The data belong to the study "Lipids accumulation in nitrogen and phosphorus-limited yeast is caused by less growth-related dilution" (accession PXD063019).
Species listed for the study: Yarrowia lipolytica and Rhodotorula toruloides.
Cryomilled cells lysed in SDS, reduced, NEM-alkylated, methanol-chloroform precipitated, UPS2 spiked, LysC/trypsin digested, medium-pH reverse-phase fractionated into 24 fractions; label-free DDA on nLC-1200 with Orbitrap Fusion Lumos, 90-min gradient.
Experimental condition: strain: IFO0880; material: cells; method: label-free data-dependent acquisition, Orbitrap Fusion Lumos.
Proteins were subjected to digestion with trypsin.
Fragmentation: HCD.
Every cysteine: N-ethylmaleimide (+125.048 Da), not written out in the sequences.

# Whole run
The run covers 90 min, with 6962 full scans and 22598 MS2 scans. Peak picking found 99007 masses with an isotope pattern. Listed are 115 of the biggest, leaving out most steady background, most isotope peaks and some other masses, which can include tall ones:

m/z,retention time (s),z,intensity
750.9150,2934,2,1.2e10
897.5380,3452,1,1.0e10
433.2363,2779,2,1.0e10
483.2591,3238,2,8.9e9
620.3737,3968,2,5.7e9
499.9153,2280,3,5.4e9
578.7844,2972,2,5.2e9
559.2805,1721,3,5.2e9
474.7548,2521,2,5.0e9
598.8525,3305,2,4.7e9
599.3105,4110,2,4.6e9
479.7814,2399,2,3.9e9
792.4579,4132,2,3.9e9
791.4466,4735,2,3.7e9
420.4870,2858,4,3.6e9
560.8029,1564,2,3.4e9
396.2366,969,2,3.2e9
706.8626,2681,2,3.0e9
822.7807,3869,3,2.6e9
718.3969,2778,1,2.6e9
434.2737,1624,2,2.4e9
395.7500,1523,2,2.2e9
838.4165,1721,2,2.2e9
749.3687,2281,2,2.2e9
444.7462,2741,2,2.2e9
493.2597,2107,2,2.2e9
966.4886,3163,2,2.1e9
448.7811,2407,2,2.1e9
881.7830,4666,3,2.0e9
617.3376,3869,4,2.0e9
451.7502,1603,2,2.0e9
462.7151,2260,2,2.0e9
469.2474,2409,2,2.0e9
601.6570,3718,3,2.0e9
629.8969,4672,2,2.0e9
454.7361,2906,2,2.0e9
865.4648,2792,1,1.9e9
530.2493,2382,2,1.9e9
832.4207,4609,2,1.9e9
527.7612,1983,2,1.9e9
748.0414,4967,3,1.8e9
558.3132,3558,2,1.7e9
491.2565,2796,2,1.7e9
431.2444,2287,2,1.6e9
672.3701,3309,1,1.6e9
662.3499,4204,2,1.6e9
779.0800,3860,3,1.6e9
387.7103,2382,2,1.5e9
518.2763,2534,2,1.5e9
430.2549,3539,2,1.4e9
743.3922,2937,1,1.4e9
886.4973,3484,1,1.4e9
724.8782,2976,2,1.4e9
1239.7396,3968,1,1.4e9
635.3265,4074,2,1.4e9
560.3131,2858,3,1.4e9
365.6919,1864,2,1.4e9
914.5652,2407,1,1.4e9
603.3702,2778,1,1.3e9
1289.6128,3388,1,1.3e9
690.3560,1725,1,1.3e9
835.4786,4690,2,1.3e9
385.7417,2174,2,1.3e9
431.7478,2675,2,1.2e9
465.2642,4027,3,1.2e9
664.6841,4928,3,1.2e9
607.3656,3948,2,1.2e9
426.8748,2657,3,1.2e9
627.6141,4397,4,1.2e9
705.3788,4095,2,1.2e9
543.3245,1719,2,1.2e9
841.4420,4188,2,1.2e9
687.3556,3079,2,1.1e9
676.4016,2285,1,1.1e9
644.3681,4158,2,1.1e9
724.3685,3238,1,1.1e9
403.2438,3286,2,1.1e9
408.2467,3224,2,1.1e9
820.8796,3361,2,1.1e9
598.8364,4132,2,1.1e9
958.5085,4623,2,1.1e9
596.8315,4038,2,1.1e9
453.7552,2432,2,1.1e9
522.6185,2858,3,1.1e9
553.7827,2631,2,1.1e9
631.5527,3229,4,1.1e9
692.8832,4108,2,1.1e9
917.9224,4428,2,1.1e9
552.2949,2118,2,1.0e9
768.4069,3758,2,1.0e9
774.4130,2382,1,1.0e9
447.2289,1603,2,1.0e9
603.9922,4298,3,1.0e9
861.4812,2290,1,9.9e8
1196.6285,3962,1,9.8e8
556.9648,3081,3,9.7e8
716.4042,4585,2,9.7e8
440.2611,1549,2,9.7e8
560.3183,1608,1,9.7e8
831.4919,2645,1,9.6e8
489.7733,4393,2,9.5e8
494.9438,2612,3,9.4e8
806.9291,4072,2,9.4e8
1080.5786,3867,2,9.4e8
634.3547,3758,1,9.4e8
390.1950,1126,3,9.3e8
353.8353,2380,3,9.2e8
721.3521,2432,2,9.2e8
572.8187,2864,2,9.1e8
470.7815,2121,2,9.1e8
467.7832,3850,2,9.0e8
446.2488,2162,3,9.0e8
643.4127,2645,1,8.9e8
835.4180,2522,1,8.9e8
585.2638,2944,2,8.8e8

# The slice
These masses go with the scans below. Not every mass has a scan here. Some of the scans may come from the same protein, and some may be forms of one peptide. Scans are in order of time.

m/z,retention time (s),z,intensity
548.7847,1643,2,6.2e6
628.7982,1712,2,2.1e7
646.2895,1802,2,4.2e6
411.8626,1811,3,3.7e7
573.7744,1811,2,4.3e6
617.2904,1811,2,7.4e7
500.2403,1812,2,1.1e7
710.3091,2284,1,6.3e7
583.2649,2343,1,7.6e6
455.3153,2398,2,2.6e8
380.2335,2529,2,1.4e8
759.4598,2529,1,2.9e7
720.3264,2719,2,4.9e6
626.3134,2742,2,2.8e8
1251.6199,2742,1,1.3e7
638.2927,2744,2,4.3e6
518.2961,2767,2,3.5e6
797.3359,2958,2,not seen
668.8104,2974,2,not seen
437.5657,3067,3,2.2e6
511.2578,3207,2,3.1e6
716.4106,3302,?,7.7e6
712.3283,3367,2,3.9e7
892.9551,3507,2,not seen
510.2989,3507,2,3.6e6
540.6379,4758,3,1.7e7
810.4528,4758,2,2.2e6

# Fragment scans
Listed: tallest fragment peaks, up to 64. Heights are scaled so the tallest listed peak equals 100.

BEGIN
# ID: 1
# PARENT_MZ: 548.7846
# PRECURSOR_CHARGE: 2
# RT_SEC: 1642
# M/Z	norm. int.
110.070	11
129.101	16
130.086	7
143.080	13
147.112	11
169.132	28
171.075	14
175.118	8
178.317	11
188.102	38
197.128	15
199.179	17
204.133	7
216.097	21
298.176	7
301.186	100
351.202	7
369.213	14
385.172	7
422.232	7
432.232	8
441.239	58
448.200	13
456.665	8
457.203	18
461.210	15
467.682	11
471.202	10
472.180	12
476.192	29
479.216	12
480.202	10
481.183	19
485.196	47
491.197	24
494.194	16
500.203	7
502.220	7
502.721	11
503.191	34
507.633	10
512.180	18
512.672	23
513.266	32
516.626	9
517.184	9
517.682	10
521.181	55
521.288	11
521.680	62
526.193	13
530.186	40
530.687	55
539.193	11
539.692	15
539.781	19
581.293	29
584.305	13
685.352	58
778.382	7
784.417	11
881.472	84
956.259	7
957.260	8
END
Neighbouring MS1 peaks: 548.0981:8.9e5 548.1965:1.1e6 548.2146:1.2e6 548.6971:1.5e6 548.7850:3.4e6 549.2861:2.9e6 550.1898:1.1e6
Peak identities:
147.11 → y1
204.13 → y2
301.19 → y3
685.35 → y7
784.42 → y8
881.47 → y9
441.24 → y9^2
216.10 → b2
513.27 → b5
584.31 → b6
129.10 → y1-18
130.09 → y1-17
432.23 → y9-18^2
188.10 → a2
539.78 → precursor-18^2
298.18 → internal-TPV
369.21 → internal-PVTA
385.17 → internal-TAPD
581.29 → internal-PVTAPD
Putative peptide: NTPVTAPDPGK, 99%
Source protein: BY PROTMAP: gi|647401368|emb|CDR47556.1| RHTO0S14e05204g1_1 [Rhodosporidium toruloides] (FGENESH: predicted gene_2.713, A0A0K3C9Y5)

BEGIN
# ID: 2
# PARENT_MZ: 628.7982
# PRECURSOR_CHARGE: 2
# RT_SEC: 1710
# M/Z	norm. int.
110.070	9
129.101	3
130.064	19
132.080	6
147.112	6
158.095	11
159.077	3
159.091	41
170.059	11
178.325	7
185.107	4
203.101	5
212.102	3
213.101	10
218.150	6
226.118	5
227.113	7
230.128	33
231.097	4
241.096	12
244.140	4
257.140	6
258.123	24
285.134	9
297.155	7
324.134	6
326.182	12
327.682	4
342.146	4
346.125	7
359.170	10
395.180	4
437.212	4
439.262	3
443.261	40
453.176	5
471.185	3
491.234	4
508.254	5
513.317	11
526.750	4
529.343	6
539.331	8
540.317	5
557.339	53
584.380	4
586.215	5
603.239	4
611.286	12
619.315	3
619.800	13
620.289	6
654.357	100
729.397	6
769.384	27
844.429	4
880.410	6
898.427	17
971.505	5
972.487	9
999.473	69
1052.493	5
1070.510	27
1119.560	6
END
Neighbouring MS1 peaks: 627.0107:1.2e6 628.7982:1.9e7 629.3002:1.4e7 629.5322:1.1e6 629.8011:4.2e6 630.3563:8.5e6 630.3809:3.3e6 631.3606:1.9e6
Peak identities:
147.11 → y1
218.15 → y2
443.26 → y4
654.36 → y6
327.68 → y6^2
769.38 → y7
898.43 → y8
999.47 → y9
1070.51 → y10
258.12 → b2
359.17 → b3
603.24 → b5
129.10 → y1-18
880.41 → y8-18
491.23 → y9-18^2
1052.49 → y10-18
526.75 → y10-18^2
230.13 → a2
620.29 → precursor-17^2
203.10 → internal-TE-28
212.10 → internal-PN
226.12 → internal-PQ
231.10 → internal-TE
297.16 → internal-PQA
346.13 → internal-TED
437.21 → internal-PNPQ
508.25 → internal-PNPQA
159.09 → W immonium
Putative peptide: WATEDPNPQAK, 99%
Source protein: RHTO0S03e09516g1_1 (RHTO0S_03e09516g, A0A061ASW7)

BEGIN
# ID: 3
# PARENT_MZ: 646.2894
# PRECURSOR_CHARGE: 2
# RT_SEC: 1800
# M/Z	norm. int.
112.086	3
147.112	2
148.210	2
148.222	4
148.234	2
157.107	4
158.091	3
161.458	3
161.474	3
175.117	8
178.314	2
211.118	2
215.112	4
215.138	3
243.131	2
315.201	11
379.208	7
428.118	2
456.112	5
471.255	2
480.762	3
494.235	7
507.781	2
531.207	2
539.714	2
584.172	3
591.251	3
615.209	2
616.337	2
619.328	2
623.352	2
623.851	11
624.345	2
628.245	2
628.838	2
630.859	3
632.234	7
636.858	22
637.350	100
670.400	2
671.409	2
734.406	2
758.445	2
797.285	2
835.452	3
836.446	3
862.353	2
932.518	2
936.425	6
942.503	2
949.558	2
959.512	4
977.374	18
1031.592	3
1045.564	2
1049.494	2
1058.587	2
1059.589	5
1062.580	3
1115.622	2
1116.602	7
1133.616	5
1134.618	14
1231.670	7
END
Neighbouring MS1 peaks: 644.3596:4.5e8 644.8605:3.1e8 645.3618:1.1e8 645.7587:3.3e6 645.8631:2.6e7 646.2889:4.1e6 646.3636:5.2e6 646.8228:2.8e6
Peak identities:
147.11 → y1
315.20 → y3
628.25 → b4
862.35 → b6
977.37 → b7
112.09 → R-17 immonium
Putative peptide: CRNEAYDPAK, 30%
Source protein: RNA helicase (FGENESH: predicted gene_14.90, A0A0K3CLZ7), if the peptide is right

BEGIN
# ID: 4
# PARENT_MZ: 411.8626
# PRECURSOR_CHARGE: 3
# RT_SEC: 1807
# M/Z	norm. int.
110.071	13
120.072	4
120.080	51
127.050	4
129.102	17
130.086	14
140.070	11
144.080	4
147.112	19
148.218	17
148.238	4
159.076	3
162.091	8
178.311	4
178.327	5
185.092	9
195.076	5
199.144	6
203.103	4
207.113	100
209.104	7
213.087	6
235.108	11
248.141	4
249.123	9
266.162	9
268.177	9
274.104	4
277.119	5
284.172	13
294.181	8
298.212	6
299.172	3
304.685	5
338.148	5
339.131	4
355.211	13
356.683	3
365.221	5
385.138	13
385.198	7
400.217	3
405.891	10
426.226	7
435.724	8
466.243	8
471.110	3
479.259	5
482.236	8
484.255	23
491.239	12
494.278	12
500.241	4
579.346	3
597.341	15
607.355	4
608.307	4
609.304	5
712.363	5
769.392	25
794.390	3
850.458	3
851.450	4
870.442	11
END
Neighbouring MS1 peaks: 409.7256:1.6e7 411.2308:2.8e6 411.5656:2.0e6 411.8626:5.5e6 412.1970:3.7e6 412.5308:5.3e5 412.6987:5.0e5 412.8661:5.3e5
Peak identities:
147.11 → y1
284.17 → y2
355.21 → y3
484.26 → y4
597.34 → y5
299.17 → y5^2
712.36 → y6
356.68 → y6^2
769.39 → y7
385.20 → y7^2
870.44 → y8
435.72 → y8^2
500.24 → y9^2
235.11 → b2
129.10 → y1-18
130.09 → y1-17
266.16 → y2-18
466.24 → y4-18
491.24 → y9-18^2
207.11 → a2
159.08 → internal-TG
209.10 → internal-AH
249.12 → internal-FE-28
274.10 → internal-TGD
277.12 → internal-FE
338.15 → internal-EAH
110.07 → H immonium
120.08 → F immonium
Putative peptide: SFETGDIEAHK, 99%
Source protein: dipeptidyl-peptidase III (FGENESH: predicted gene_18.100, A0A0K3CRE9)

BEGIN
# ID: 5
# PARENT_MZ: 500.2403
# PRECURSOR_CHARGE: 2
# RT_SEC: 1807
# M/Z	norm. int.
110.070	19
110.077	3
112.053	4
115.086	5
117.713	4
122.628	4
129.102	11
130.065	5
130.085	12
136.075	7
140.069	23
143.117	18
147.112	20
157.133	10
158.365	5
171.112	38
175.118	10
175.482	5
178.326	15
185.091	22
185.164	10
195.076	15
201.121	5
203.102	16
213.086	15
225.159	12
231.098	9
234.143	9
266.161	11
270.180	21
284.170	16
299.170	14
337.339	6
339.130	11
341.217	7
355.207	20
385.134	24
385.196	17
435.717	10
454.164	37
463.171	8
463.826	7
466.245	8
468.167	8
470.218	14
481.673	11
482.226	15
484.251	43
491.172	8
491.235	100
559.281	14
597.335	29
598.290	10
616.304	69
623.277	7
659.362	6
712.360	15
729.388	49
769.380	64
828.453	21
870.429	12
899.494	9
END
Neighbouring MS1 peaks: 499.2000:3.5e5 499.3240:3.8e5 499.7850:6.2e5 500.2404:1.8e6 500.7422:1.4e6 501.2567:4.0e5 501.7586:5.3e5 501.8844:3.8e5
Compared with scan 4, this peptide measures about 234.10 Da lighter. The two peak together, so the shorter may have broken off the longer in the ion source. Shared peaks include that scan's y4, y5, y5^2, y6, y7, y7^2, y8 and y8^2.
Peak identities:
147.11 → y1
284.17 → y2
355.21 → y3
484.25 → y4
597.34 → y5
299.17 → y5^2
712.36 → y6
769.38 → y7
385.20 → y7^2
870.43 → y8
435.72 → y8^2
231.10 → b2
129.10 → y1-18
130.09 → y1-17
266.16 → y2-18
466.25 → y4-18
213.09 → b2-18
385.13 → b4-18
203.10 → a2
491.24 → precursor-18^2
110.07 → H immonium
Putative peptide: ETGDIEAHK, 99%
Source protein: dipeptidyl-peptidase III (FGENESH: predicted gene_18.100, A0A0K3CRE9)

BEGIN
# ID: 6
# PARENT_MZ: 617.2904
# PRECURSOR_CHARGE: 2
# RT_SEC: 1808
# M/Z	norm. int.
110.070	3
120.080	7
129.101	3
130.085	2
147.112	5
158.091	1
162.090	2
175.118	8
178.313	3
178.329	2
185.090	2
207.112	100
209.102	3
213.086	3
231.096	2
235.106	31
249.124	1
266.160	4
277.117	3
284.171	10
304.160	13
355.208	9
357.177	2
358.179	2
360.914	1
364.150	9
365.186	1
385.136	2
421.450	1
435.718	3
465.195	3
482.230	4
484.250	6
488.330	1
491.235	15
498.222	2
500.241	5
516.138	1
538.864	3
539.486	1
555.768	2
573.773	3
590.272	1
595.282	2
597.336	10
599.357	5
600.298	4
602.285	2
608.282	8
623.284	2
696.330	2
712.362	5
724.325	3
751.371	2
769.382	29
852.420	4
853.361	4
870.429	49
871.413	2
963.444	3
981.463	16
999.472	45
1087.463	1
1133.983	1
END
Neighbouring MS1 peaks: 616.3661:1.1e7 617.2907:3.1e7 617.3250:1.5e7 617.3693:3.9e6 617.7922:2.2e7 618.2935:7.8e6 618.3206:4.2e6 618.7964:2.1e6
The same neutral mass as scan 4, at another charge and at about the same time. Recurring here: scan 4's y3, y4, y5, y6, y7, y8, y8^2 and y9^2.
Peak identities:
147.11 → y1
284.17 → y2
355.21 → y3
484.25 → y4
597.34 → y5
712.36 → y6
769.38 → y7
870.43 → y8
435.72 → y8^2
999.47 → y9
500.24 → y9^2
573.77 → y10^2
235.11 → b2
364.15 → b3
465.20 → b4
1087.46 → b10
129.10 → y1-18
130.09 → y1-17
266.16 → y2-18
751.37 → y7-18
852.42 → y8-18
981.46 → y9-18
491.24 → y9-18^2
207.11 → a2
608.28 → precursor-18^2
209.10 → internal-AH
213.09 → internal-ET-18
231.10 → internal-ET
249.12 → internal-FE-28
277.12 → internal-FE
110.07 → H immonium
120.08 → F immonium
Putative peptide: SFETGDIEAHK, 99%
Source protein: dipeptidyl-peptidase III (FGENESH: predicted gene_18.100, A0A0K3CRE9)

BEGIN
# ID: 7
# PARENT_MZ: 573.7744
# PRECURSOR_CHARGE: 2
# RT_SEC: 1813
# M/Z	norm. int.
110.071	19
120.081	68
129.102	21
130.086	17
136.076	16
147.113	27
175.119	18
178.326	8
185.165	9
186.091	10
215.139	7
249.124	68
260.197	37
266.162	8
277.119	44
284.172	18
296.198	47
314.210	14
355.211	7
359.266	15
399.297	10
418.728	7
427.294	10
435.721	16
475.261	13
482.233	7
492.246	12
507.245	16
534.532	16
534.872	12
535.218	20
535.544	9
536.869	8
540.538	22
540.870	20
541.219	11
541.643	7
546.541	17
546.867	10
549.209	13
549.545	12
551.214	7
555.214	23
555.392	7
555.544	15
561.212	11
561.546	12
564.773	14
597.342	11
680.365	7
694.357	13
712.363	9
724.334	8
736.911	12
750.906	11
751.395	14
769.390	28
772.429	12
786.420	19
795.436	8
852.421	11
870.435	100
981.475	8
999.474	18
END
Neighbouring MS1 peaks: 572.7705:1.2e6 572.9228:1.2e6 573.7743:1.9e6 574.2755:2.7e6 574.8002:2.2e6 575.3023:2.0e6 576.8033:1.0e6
Against scan 4, this peptide measures about 87.03 Da lighter. The two peak together, so the shorter may have broken off the longer in the ion source. Shared peaks include that scan's y1, y2, y3, y5, y6, y7, y8 and y8^2.
Peak identities:
147.11 → y1
284.17 → y2
355.21 → y3
597.34 → y5
712.36 → y6
769.39 → y7
870.44 → y8
435.72 → y8^2
999.47 → y9
277.12 → b2
129.10 → y1-18
130.09 → y1-17
266.16 → y2-18
694.36 → y6-18
852.42 → y8-18
981.48 → y9-18
249.12 → a2
564.77 → precursor-18^2
110.07 → H immonium
120.08 → F immonium
Putative peptide: FETGDIEAHK, 99%
Source protein: dipeptidyl-peptidase III (FGENESH: predicted gene_18.100, A0A0K3CRE9)

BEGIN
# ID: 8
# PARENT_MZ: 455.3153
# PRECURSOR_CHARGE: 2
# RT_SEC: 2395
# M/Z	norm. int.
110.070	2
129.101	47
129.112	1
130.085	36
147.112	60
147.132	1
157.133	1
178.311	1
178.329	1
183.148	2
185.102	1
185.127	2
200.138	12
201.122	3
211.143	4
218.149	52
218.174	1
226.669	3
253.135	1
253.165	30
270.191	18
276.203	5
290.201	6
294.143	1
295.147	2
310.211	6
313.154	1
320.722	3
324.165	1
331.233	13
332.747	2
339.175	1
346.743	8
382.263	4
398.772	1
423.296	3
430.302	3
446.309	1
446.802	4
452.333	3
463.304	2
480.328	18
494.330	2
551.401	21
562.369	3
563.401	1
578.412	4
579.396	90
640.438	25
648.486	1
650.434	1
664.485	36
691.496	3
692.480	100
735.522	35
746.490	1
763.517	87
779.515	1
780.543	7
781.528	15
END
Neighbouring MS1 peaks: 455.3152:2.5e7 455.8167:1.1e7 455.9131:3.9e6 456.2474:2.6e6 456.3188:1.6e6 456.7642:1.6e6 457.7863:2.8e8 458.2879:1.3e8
Peak identities:
147.11 → y1
218.15 → y2
331.23 → y3
430.30 → y4
640.44 → y6
320.72 → y6^2
398.77 → y7^2
270.19 → b2
480.33 → b4
579.40 → b5
290.20 → b5^2
692.48 → b6
346.74 → b6^2
763.52 → b7
382.26 → b7^2
129.10 → y1-18
130.09 → y1-17
200.14 → y2-18
201.12 → y2-17
779.52 → y7-17
253.17 → b2-17
463.30 → b4-17
562.37 → b5-17
746.49 → b7-17
452.33 → a4
551.40 → a5
664.49 → a6
735.52 → a7
446.31 → precursor-18^2
446.80 → precursor-17^2
157.13 → internal-LA-28
183.15 → internal-PL-28
185.13 → internal-LA
211.14 → internal-PL
310.21 → internal-PLV
423.30 → internal-PLVL
494.33 → internal-PLVLA
129.11 → R immonium
Putative peptide: LRPLVLAK, 99%
Source protein: dipeptidyl-peptidase III (FGENESH: predicted gene_18.100, A0A0K3CRE9)

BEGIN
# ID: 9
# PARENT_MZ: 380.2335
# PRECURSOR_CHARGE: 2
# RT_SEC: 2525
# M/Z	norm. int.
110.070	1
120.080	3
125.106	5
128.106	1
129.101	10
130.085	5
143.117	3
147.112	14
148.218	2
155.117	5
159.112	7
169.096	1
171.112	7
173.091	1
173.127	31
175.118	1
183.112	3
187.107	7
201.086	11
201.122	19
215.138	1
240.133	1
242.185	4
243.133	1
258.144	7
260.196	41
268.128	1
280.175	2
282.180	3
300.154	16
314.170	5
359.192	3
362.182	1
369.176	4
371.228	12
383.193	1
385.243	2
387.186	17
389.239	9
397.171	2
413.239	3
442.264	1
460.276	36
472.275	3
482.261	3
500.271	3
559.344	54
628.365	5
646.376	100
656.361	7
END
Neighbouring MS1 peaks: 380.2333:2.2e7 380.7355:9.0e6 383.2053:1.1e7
Peak identities:
147.11 → y1
260.20 → y2
389.24 → y3
460.28 → y4
559.34 → y5
280.18 → y5^2
646.38 → y6
201.12 → b2
371.23 → b4
500.27 → b5
129.10 → y1-18
130.09 → y1-17
242.19 → y2-18
442.26 → y4-18
628.37 → y6-18
183.11 → b2-18
282.18 → b3-18
482.26 → b5-18
173.13 → a2
472.28 → a5
143.12 → internal-VA-28
159.11 → internal-SV-28
169.10 → internal-SV-18
171.11 → internal-VA
173.09 → internal-AE-28
187.11 → internal-SV
201.09 → internal-AE
215.14 → internal-EL-28
240.13 → internal-SVA-18
243.13 → internal-EL
258.14 → internal-SVA
300.15 → internal-VAE
314.17 → internal-AEL
387.19 → internal-SVAE
413.24 → internal-VAEL
Putative peptide: LSVAELK, 95%
Source protein: Spliceosome associated protein (FGENESH: predicted gene_4.217, A0A0K3CDF8)

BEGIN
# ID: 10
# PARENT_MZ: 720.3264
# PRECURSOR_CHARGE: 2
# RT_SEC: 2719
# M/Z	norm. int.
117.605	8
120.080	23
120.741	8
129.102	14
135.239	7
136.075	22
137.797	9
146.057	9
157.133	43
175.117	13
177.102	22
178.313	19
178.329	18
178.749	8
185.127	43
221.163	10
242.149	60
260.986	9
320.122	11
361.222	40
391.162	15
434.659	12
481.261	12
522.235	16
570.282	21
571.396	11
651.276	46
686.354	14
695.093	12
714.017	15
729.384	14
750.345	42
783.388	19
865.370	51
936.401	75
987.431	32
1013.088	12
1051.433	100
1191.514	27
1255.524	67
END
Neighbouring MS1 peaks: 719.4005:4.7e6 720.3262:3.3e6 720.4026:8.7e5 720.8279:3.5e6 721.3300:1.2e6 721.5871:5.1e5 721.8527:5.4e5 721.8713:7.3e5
Peak identities:
522.24 → y5
651.28 → y6
750.35 → y7
865.37 → y8
936.40 → y9
1051.43 → y10
1255.52 → y12
185.13 → b2
242.15 → b3
129.10 → y1-18
391.16 → y4-17
987.43 → y10-64
157.13 → a2
320.12 → internal-GFD
120.08 → F immonium
Putative peptide: LAGFDADVENM[Oxidation]GGK, 99%
Source protein: RNA helicase (FGENESH: predicted gene_1.663, A0A0K3C877)

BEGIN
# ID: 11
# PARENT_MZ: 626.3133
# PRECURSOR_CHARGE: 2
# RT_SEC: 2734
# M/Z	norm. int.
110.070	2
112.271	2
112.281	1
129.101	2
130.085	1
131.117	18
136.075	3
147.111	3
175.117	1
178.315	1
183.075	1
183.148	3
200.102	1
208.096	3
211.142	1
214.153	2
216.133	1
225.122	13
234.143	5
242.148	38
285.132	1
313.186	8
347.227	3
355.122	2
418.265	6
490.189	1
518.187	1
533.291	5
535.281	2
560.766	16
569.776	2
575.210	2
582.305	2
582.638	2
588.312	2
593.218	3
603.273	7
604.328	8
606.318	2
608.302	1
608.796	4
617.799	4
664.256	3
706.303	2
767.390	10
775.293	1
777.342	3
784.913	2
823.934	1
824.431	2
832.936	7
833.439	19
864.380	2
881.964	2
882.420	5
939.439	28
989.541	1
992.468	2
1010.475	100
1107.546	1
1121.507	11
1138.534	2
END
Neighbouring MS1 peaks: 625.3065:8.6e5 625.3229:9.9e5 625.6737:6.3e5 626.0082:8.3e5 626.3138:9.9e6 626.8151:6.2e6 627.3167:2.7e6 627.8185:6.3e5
Peak identities:
147.11 → y1
234.14 → y2
347.23 → y3
418.27 → y4
533.29 → y5
604.33 → y6
767.39 → y7
882.42 → y8
939.44 → y9
1010.48 → y10
1138.53 → y11
569.78 → y11^2
242.15 → b2
313.19 → b3
129.10 → y1-18
130.09 → y1-17
216.13 → y2-18
992.47 → y10-18
1121.51 → y11-17
560.77 → y11-18^2
225.12 → b2-17
214.15 → a2
617.80 → precursor-17^2
200.10 → internal-QA
136.08 → Y immonium
Putative peptide: LQAGDYADALSK, 99%
Source protein: dipeptidyl-peptidase III (FGENESH: predicted gene_18.100, A0A0K3CRE9)

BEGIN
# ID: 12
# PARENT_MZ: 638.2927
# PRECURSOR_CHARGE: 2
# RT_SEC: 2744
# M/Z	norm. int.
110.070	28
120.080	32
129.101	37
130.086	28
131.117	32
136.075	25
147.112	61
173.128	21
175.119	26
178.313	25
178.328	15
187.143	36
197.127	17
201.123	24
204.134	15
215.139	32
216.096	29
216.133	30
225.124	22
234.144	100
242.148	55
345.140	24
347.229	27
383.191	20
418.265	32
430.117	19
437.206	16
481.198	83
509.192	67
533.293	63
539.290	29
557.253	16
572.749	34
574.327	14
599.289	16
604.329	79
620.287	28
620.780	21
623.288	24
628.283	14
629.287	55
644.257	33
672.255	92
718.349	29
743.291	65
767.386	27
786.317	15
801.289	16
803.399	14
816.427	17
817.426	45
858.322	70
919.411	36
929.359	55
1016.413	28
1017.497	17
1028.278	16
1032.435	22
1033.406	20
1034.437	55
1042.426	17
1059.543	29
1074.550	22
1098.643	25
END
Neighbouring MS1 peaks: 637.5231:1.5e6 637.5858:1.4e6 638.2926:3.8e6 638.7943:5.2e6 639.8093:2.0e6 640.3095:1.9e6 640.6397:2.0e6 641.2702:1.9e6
Compared with scan 11, the neutral mass is about 23.96 Da heavier. The peaks in common include scan 11's b2, y1, y2, y3, y4, y5, y6 and y7. Moved by the same mass: that scan's y10 to 1034.44.
Peak identities:
147.11 → y1
234.14 → y2
347.23 → y3
418.27 → y4
533.29 → y5
604.33 → y6
767.39 → y7
1034.44 → y10
242.15 → b2
509.19 → b5
672.26 → b6
743.29 → b7
858.32 → b8
929.36 → b9
1042.43 → b10
129.10 → y1-18
130.09 → y1-17
216.13 → y2-18
1016.41 → y10-18
572.75 → y11-18^2
225.12 → b2-17
481.20 → a5
644.26 → a6
629.29 → precursor-18^2
173.13 → internal-LS-28
201.12 → internal-LS
136.08 → Y immonium
Putative peptide: LQAGDYADALSK plus an aluminium ion in place of three protons (+23.958 Da), site not determined, 90%
Source protein: dipeptidyl-peptidase III (FGENESH: predicted gene_18.100, A0A0K3CRE9)

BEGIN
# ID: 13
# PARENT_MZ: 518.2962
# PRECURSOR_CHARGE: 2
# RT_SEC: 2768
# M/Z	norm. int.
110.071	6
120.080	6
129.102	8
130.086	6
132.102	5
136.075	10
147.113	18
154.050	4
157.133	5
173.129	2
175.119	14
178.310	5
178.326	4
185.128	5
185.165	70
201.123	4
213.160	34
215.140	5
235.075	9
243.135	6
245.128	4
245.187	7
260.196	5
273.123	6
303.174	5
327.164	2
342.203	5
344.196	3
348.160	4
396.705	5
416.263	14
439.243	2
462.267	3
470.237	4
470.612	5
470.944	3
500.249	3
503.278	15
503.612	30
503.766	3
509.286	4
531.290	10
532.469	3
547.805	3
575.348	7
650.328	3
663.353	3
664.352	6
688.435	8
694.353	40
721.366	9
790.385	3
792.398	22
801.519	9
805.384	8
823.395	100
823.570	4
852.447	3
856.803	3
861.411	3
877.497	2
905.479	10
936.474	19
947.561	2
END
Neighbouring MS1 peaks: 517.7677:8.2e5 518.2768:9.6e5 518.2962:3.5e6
Peak identities:
175.12 → y1
462.27 → y4
575.35 → y5
688.44 → y6
801.52 → y7
235.08 → b2
348.16 → b3
509.29 → precursor-18^2
Putative peptide: SM[Oxidation]IIISTVR, 90%
Source protein: RNA helicase (FGENESH: predicted gene_14.90, A0A0K3CLZ7)
Probably mixed in: VLEYDLQR, charge 2, m/z 518.28; its peaks: b2 213.16, b3 342.20, y3 416.26, y4 531.29, y5 694.35, y6 823.40, y7 936.47

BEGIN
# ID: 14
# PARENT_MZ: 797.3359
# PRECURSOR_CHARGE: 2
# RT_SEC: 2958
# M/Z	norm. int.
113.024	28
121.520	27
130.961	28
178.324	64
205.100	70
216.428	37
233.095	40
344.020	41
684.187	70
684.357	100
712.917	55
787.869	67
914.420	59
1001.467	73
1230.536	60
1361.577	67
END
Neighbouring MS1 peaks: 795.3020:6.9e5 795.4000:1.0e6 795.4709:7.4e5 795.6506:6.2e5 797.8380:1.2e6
Peak identities:
1001.47 → y8
1230.54 → y10
1361.58 → y11
233.10 → b2
205.10 → a2
Putative peptide: TMMNDSFETAYQR, 90%
Source protein: Replication factor C subunit 3 (FGENESH: predicted gene_5.155, A0A0K3CAH1)

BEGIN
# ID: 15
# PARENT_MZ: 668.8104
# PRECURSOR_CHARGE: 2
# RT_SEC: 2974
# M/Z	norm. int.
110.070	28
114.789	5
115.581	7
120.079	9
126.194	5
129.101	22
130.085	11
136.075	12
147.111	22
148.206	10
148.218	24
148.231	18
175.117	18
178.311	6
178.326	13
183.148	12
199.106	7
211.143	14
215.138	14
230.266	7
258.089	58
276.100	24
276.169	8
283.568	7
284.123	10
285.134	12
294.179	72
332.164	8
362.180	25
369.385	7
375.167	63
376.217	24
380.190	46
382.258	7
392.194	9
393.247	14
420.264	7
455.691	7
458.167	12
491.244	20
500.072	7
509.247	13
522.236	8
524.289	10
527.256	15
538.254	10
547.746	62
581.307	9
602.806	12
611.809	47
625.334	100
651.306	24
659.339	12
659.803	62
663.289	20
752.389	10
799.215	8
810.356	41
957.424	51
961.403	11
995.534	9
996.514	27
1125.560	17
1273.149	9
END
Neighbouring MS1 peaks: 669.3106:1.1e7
Peak identities: nothing assigned
Putative peptide: unknown

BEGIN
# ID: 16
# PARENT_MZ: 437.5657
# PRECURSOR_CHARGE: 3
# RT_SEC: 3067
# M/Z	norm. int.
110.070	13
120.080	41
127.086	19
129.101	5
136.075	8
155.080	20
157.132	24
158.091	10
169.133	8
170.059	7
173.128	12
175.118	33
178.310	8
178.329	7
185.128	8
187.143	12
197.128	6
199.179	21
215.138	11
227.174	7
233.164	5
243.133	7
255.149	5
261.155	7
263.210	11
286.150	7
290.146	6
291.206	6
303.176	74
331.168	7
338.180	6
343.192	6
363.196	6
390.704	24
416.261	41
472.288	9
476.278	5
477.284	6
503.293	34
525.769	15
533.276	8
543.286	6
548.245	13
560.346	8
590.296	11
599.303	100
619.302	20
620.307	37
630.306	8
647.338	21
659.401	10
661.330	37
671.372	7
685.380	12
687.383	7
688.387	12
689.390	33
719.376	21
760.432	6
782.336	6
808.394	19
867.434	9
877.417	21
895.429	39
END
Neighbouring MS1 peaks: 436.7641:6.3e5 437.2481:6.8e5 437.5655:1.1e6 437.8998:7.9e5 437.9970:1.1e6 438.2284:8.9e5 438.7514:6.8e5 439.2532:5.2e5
Peak identities:
175.12 → y1
303.18 → y3
416.26 → y4
503.29 → y5
525.77 → y9^2
599.30 → y10^2
661.33 → b5
331.17 → b5^2
808.39 → b6
895.43 → b7
533.28 → b9^2
158.09 → y1-17
286.15 → y3-17
590.30 → y10-18^2
877.42 → b7-18
233.16 → a2
867.43 → a7
548.25 → internal-FRED
120.08 → F immonium
Putative peptide: IFREDFSIGAR, 99%
Source protein: RNA helicase (FGENESH: predicted gene_1.663, A0A0K3C877)

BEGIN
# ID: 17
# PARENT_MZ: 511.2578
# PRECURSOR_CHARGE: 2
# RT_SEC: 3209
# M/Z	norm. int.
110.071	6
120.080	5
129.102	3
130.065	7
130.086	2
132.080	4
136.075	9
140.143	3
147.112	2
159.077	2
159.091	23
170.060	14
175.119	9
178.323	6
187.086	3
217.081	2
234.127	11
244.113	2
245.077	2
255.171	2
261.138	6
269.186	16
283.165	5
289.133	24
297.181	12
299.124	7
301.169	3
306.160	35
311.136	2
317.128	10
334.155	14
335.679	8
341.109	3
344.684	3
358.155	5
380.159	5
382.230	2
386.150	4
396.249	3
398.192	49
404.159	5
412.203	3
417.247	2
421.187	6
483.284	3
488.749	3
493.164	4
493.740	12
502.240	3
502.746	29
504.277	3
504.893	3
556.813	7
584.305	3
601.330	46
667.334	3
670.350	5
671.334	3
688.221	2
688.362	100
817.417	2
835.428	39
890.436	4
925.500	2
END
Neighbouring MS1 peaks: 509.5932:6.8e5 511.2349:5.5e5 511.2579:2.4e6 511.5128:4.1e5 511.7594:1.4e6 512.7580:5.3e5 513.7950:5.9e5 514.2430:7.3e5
Peak identities:
175.12 → y1
417.25 → y3
504.28 → y4
601.33 → y5
301.17 → y5^2
688.36 → y6
344.68 → y6^2
835.43 → y7
334.16 → b2
421.19 → b3
584.31 → y5-17
670.35 → y6-18
671.33 → y6-17
335.68 → y6-18^2
817.42 → y7-18
306.16 → a2
502.75 → precursor-17^2
120.08 → F immonium
159.09 → W immonium
Putative peptide: WFSPSIER, 99%
Source protein: RNA helicase (FGENESH: predicted gene_14.90, A0A0K3CLZ7)

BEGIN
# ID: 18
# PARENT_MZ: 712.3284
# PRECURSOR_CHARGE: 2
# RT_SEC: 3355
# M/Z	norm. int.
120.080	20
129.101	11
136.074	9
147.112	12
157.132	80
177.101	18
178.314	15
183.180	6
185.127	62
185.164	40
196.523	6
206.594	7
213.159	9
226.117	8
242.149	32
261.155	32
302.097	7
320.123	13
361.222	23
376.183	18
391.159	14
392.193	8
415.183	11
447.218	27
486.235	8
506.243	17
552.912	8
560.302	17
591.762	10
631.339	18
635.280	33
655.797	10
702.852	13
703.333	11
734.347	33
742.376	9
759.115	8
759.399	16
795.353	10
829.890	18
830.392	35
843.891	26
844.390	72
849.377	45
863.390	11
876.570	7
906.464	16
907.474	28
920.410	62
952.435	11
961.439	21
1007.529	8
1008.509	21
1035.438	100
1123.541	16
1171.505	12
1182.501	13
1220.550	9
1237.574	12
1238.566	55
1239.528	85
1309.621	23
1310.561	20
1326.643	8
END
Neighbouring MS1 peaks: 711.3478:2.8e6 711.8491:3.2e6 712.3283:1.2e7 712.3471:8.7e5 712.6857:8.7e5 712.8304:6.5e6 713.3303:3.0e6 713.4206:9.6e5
Against scan 10, the neutral mass is about 16.00 Da lighter. Recurring here: scan 10's b2 and b3. Shifted by that mass: scan 10's y5 to 506.24, y6 to 635.28, y7 to 734.35, y8 to 849.38, y9 to 920.41.
Peak identities:
147.11 → y1
261.16 → y3
392.19 → y4
506.24 → y5
635.28 → y6
734.35 → y7
849.38 → y8
920.41 → y9
1035.44 → y10
1182.50 → y11
591.76 → y11^2
1239.53 → y12
1310.56 → y13
185.13 → b2
242.15 → b3
129.10 → y1-18
486.24 → b5-18
157.13 → a2
302.10 → internal-DAD
320.12 → internal-GFD
391.16 → internal-AGFD
415.18 → internal-ADVE
120.08 → F immonium
Putative peptide: LAGFDADVENMGGK, 99%
Source protein: RNA helicase (FGENESH: predicted gene_1.663, A0A0K3C877)

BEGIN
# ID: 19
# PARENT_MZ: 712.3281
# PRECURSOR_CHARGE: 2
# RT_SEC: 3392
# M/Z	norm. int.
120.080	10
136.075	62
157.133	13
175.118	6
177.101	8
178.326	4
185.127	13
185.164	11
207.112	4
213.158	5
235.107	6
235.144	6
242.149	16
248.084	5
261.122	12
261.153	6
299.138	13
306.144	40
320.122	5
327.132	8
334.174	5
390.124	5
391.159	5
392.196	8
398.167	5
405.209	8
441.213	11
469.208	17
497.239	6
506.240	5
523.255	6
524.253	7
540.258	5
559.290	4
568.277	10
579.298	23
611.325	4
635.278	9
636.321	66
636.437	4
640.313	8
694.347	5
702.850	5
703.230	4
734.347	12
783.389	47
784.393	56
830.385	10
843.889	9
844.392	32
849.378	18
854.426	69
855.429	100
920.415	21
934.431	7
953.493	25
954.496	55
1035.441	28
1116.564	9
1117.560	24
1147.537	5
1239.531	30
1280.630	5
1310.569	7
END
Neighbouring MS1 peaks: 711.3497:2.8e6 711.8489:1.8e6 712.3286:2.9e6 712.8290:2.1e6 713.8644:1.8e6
The same precursor as scan 18. Recurring here: scan 18's y5, y6, y7, y8, y9, y10, y12 and y13.
Peak identities:
261.15 → y3
392.20 → y4
506.24 → y5
635.28 → y6
734.35 → y7
849.38 → y8
920.42 → y9
1035.44 → y10
1239.53 → y12
1310.57 → y13
185.13 → b2
242.15 → b3
157.13 → a2
120.08 → F immonium
Putative peptide: LAGFDADVENMGGK, 99%
Source protein: RNA helicase (FGENESH: predicted gene_1.663, A0A0K3C877)

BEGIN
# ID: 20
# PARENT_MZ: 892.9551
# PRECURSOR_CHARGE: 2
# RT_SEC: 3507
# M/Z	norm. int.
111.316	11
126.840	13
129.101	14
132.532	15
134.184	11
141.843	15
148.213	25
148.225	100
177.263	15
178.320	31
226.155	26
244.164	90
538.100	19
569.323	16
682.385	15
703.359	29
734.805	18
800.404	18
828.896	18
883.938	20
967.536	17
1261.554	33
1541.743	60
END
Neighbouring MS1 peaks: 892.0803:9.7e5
Peak identities:
244.16 → y2
703.36 → y7
828.90 → y15^2
226.16 → b2
682.39 → b6
967.54 → b8
1541.74 → b14
129.10 → y1-18
883.94 → precursor-18^2
Putative peptide: KPEVVEWVDVSASDPK, 90%
Source protein: Spliceosome associated protein (FGENESH: predicted gene_4.217, A0A0K3CDF8)

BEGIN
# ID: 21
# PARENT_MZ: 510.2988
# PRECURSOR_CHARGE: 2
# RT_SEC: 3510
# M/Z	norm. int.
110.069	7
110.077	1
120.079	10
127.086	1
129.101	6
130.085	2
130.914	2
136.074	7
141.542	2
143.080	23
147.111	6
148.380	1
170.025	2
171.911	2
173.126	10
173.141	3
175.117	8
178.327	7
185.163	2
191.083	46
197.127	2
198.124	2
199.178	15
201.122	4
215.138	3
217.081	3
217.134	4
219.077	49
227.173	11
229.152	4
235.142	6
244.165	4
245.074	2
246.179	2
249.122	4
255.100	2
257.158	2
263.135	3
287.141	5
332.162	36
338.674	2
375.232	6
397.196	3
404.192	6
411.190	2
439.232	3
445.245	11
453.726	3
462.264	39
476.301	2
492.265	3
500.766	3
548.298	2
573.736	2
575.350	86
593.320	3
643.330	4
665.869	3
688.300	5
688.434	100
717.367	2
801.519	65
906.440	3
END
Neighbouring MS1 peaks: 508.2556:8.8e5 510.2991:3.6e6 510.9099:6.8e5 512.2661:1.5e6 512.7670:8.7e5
Against scan 13, the neutral mass is about 15.99 Da lighter. The peaks in common include scan 13's y1, y4, y5, y6 and y7. Moved by the same mass: that scan's b2 to 219.08, b3 to 332.16.
Peak identities:
175.12 → y1
375.23 → y3
462.26 → y4
575.35 → y5
688.43 → y6
801.52 → y7
219.08 → b2
332.16 → b3
445.25 → b4
257.16 → y2-17
191.08 → a2
173.13 → internal-IS-28
199.18 → internal-II-28
201.12 → internal-IS
227.17 → internal-II
Putative peptide: SMIIISTVR, 99%
Source protein: RNA helicase (FGENESH: predicted gene_14.90, A0A0K3CLZ7)

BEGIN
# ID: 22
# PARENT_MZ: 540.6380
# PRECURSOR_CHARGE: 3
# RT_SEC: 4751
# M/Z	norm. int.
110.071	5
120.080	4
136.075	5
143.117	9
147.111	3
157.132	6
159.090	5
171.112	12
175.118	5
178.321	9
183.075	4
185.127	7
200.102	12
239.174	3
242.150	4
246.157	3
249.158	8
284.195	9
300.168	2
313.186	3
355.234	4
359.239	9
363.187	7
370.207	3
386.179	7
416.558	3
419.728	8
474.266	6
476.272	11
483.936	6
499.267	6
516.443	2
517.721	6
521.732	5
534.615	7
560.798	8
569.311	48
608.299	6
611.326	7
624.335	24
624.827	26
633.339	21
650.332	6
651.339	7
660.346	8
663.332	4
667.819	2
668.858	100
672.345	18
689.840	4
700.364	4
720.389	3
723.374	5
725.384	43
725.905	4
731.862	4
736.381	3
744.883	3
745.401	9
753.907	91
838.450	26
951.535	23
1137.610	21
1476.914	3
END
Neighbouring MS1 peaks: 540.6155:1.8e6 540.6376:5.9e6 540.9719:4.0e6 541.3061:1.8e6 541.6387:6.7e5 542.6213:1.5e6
Peak identities:
175.12 → y1
246.16 → y2
359.24 → y3
474.27 → y4
611.33 → y5
363.19 → y6^2
838.45 → y7
419.73 → y7^2
951.54 → y8
476.27 → y8^2
1137.61 → y9
569.31 → y9^2
633.34 → y10^2
668.86 → y11^2
483.94 → y12^3
753.91 → y13^2
171.11 → b2
284.20 → b3
355.23 → b4
560.80 → y9-17^2
624.34 → y10-18^2
624.83 → y10-17^2
660.35 → y11-17^2
745.40 → y13-17^2
143.12 → a2
157.13 → internal-IA-28
185.13 → internal-IA
200.10 → internal-AQ
242.15 → internal-GIA
300.17 → internal-WL
313.19 → internal-IAQ
370.21 → internal-GIAQ
386.18 → internal-AQW
499.27 → internal-IAQW
110.07 → H immonium
159.09 → W immonium
Putative peptide: LGIAQWLINHDIAR, 99%
Source protein: dipeptidyl-peptidase III (FGENESH: predicted gene_18.100, A0A0K3CRE9)

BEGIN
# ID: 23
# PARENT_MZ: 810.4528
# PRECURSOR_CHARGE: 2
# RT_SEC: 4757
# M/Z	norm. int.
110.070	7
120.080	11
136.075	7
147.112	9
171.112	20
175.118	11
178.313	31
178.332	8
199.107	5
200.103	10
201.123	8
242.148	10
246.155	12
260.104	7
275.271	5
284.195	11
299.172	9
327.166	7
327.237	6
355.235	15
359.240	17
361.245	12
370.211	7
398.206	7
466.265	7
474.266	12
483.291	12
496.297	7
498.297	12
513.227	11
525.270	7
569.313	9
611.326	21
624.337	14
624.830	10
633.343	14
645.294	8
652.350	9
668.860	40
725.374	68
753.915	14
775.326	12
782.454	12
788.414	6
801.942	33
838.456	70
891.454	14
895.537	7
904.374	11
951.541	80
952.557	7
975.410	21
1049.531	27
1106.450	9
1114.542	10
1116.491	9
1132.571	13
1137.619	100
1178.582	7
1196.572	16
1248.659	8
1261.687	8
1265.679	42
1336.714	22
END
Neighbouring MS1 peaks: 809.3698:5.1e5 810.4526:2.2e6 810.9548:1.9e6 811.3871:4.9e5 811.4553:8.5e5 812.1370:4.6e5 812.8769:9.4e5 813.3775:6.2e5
Same neutral mass as scan 22, in a different charge state and at about the same time. Recurring here: that scan's y5, y7, y8, y9, y9^2, y10^2, y11^2 and y13^2.
Peak identities:
175.12 → y1
246.16 → y2
359.24 → y3
474.27 → y4
611.33 → y5
725.37 → y6
838.46 → y7
951.54 → y8
1137.62 → y9
569.31 → y9^2
1265.68 → y10
633.34 → y10^2
1336.71 → y11
668.86 → y11^2
753.92 → y13^2
171.11 → b2
284.20 → b3
355.24 → b4
483.29 → b5
782.45 → b7
895.54 → b8
1261.69 → b11
1248.66 → y10-17
624.34 → y10-18^2
624.83 → y10-17^2
466.27 → b5-17
652.35 → b6-17
327.24 → a4
801.94 → precursor-17^2
200.10 → internal-AQ
242.15 → internal-GIA
370.21 → internal-GIAQ
110.07 → H immonium
Putative peptide: LGIAQWLINHDIAR, 99%
Source protein: dipeptidyl-peptidase III (FGENESH: predicted gene_18.100, A0A0K3CRE9)

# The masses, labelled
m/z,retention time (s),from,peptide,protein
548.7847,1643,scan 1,NTPVTAPDPGK,BY PROTMAP: gi|647401368|emb|CDR47556.1| RHTO0S14e05204g1_1 [Rhodosporidium toruloides] (A0A0K3C9Y5)
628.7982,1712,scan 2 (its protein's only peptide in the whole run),WATEDPNPQAK,RHTO0S03e09516g1_1 (A0A061ASW7) (rests on one peptide)
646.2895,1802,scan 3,CRNEAYDPAK (only a guess),"RNA helicase (A0A0K3CLZ7), if the peptide is right"
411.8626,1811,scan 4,SFETGDIEAHK,dipeptidyl-peptidase III (A0A0K3CRE9)
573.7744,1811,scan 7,FETGDIEAHK,dipeptidyl-peptidase III (A0A0K3CRE9)
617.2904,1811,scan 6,SFETGDIEAHK,dipeptidyl-peptidase III (A0A0K3CRE9)
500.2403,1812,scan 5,ETGDIEAHK,dipeptidyl-peptidase III (A0A0K3CRE9)
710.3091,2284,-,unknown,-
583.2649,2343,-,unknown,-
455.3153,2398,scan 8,LRPLVLAK,dipeptidyl-peptidase III (A0A0K3CRE9)
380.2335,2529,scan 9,LSVAELK,Spliceosome associated protein (A0A0K3CDF8)
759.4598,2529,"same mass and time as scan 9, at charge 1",LSVAELK,Spliceosome associated protein (A0A0K3CDF8)
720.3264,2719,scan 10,LAGFDADVENM[Oxidation]GGK,RNA helicase (A0A0K3C877)
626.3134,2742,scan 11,LQAGDYADALSK,dipeptidyl-peptidase III (A0A0K3CRE9)
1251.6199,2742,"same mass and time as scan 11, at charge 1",LQAGDYADALSK,dipeptidyl-peptidase III (A0A0K3CRE9)
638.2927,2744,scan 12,LQAGDYADALSK with an aluminium ion in place of three protons (+23.958 Da); the site is not settled,dipeptidyl-peptidase III (A0A0K3CRE9)
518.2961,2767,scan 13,SM[Oxidation]IIISTVR,RNA helicase (A0A0K3CLZ7)
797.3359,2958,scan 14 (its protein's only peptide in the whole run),TMMNDSFETAYQR,Replication factor C subunit 3 (A0A0K3CAH1) (rests on one peptide)
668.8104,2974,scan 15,unknown,-
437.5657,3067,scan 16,IFREDFSIGAR,RNA helicase (A0A0K3C877)
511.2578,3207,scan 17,WFSPSIER,RNA helicase (A0A0K3CLZ7)
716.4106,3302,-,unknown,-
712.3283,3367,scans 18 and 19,LAGFDADVENMGGK,RNA helicase (A0A0K3C877)
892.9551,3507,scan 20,KPEVVEWVDVSASDPK,Spliceosome associated protein (A0A0K3CDF8)
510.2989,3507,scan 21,SMIIISTVR,RNA helicase (A0A0K3CLZ7)
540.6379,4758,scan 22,LGIAQWLINHDIAR,dipeptidyl-peptidase III (A0A0K3CRE9)
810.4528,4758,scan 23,LGIAQWLINHDIAR,dipeptidyl-peptidase III (A0A0K3CRE9)

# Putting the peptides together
- Scans 4, 5, 6, 7, 8, 11, 12, 22 and 23: 6 peptides of dipeptidyl-peptidase III (FGENESH: predicted gene_18.100, A0A0K3CRE9). These scans cover residues 296-307, 334-344, 660-673 and 741-748 of its 790 residues.
- Scans 9 and 20: 2 peptides of Spliceosome associated protein (FGENESH: predicted gene_4.217, A0A0K3CDF8). These scans cover residues 147-153 and 158-173 of its 585 residues.
- Scans 10, 16, 18 and 19: 2 peptides of RNA helicase (FGENESH: predicted gene_1.663, A0A0K3C877). These scans cover residues 407-420 and 446-456 of its 903 residues.
- Scans 13, 17 and 21: 2 peptides of RNA helicase (FGENESH: predicted gene_14.90, A0A0K3CLZ7). These scans cover residues 471-478 and 832-840 of its 942 residues. Scan 3 may belong here too.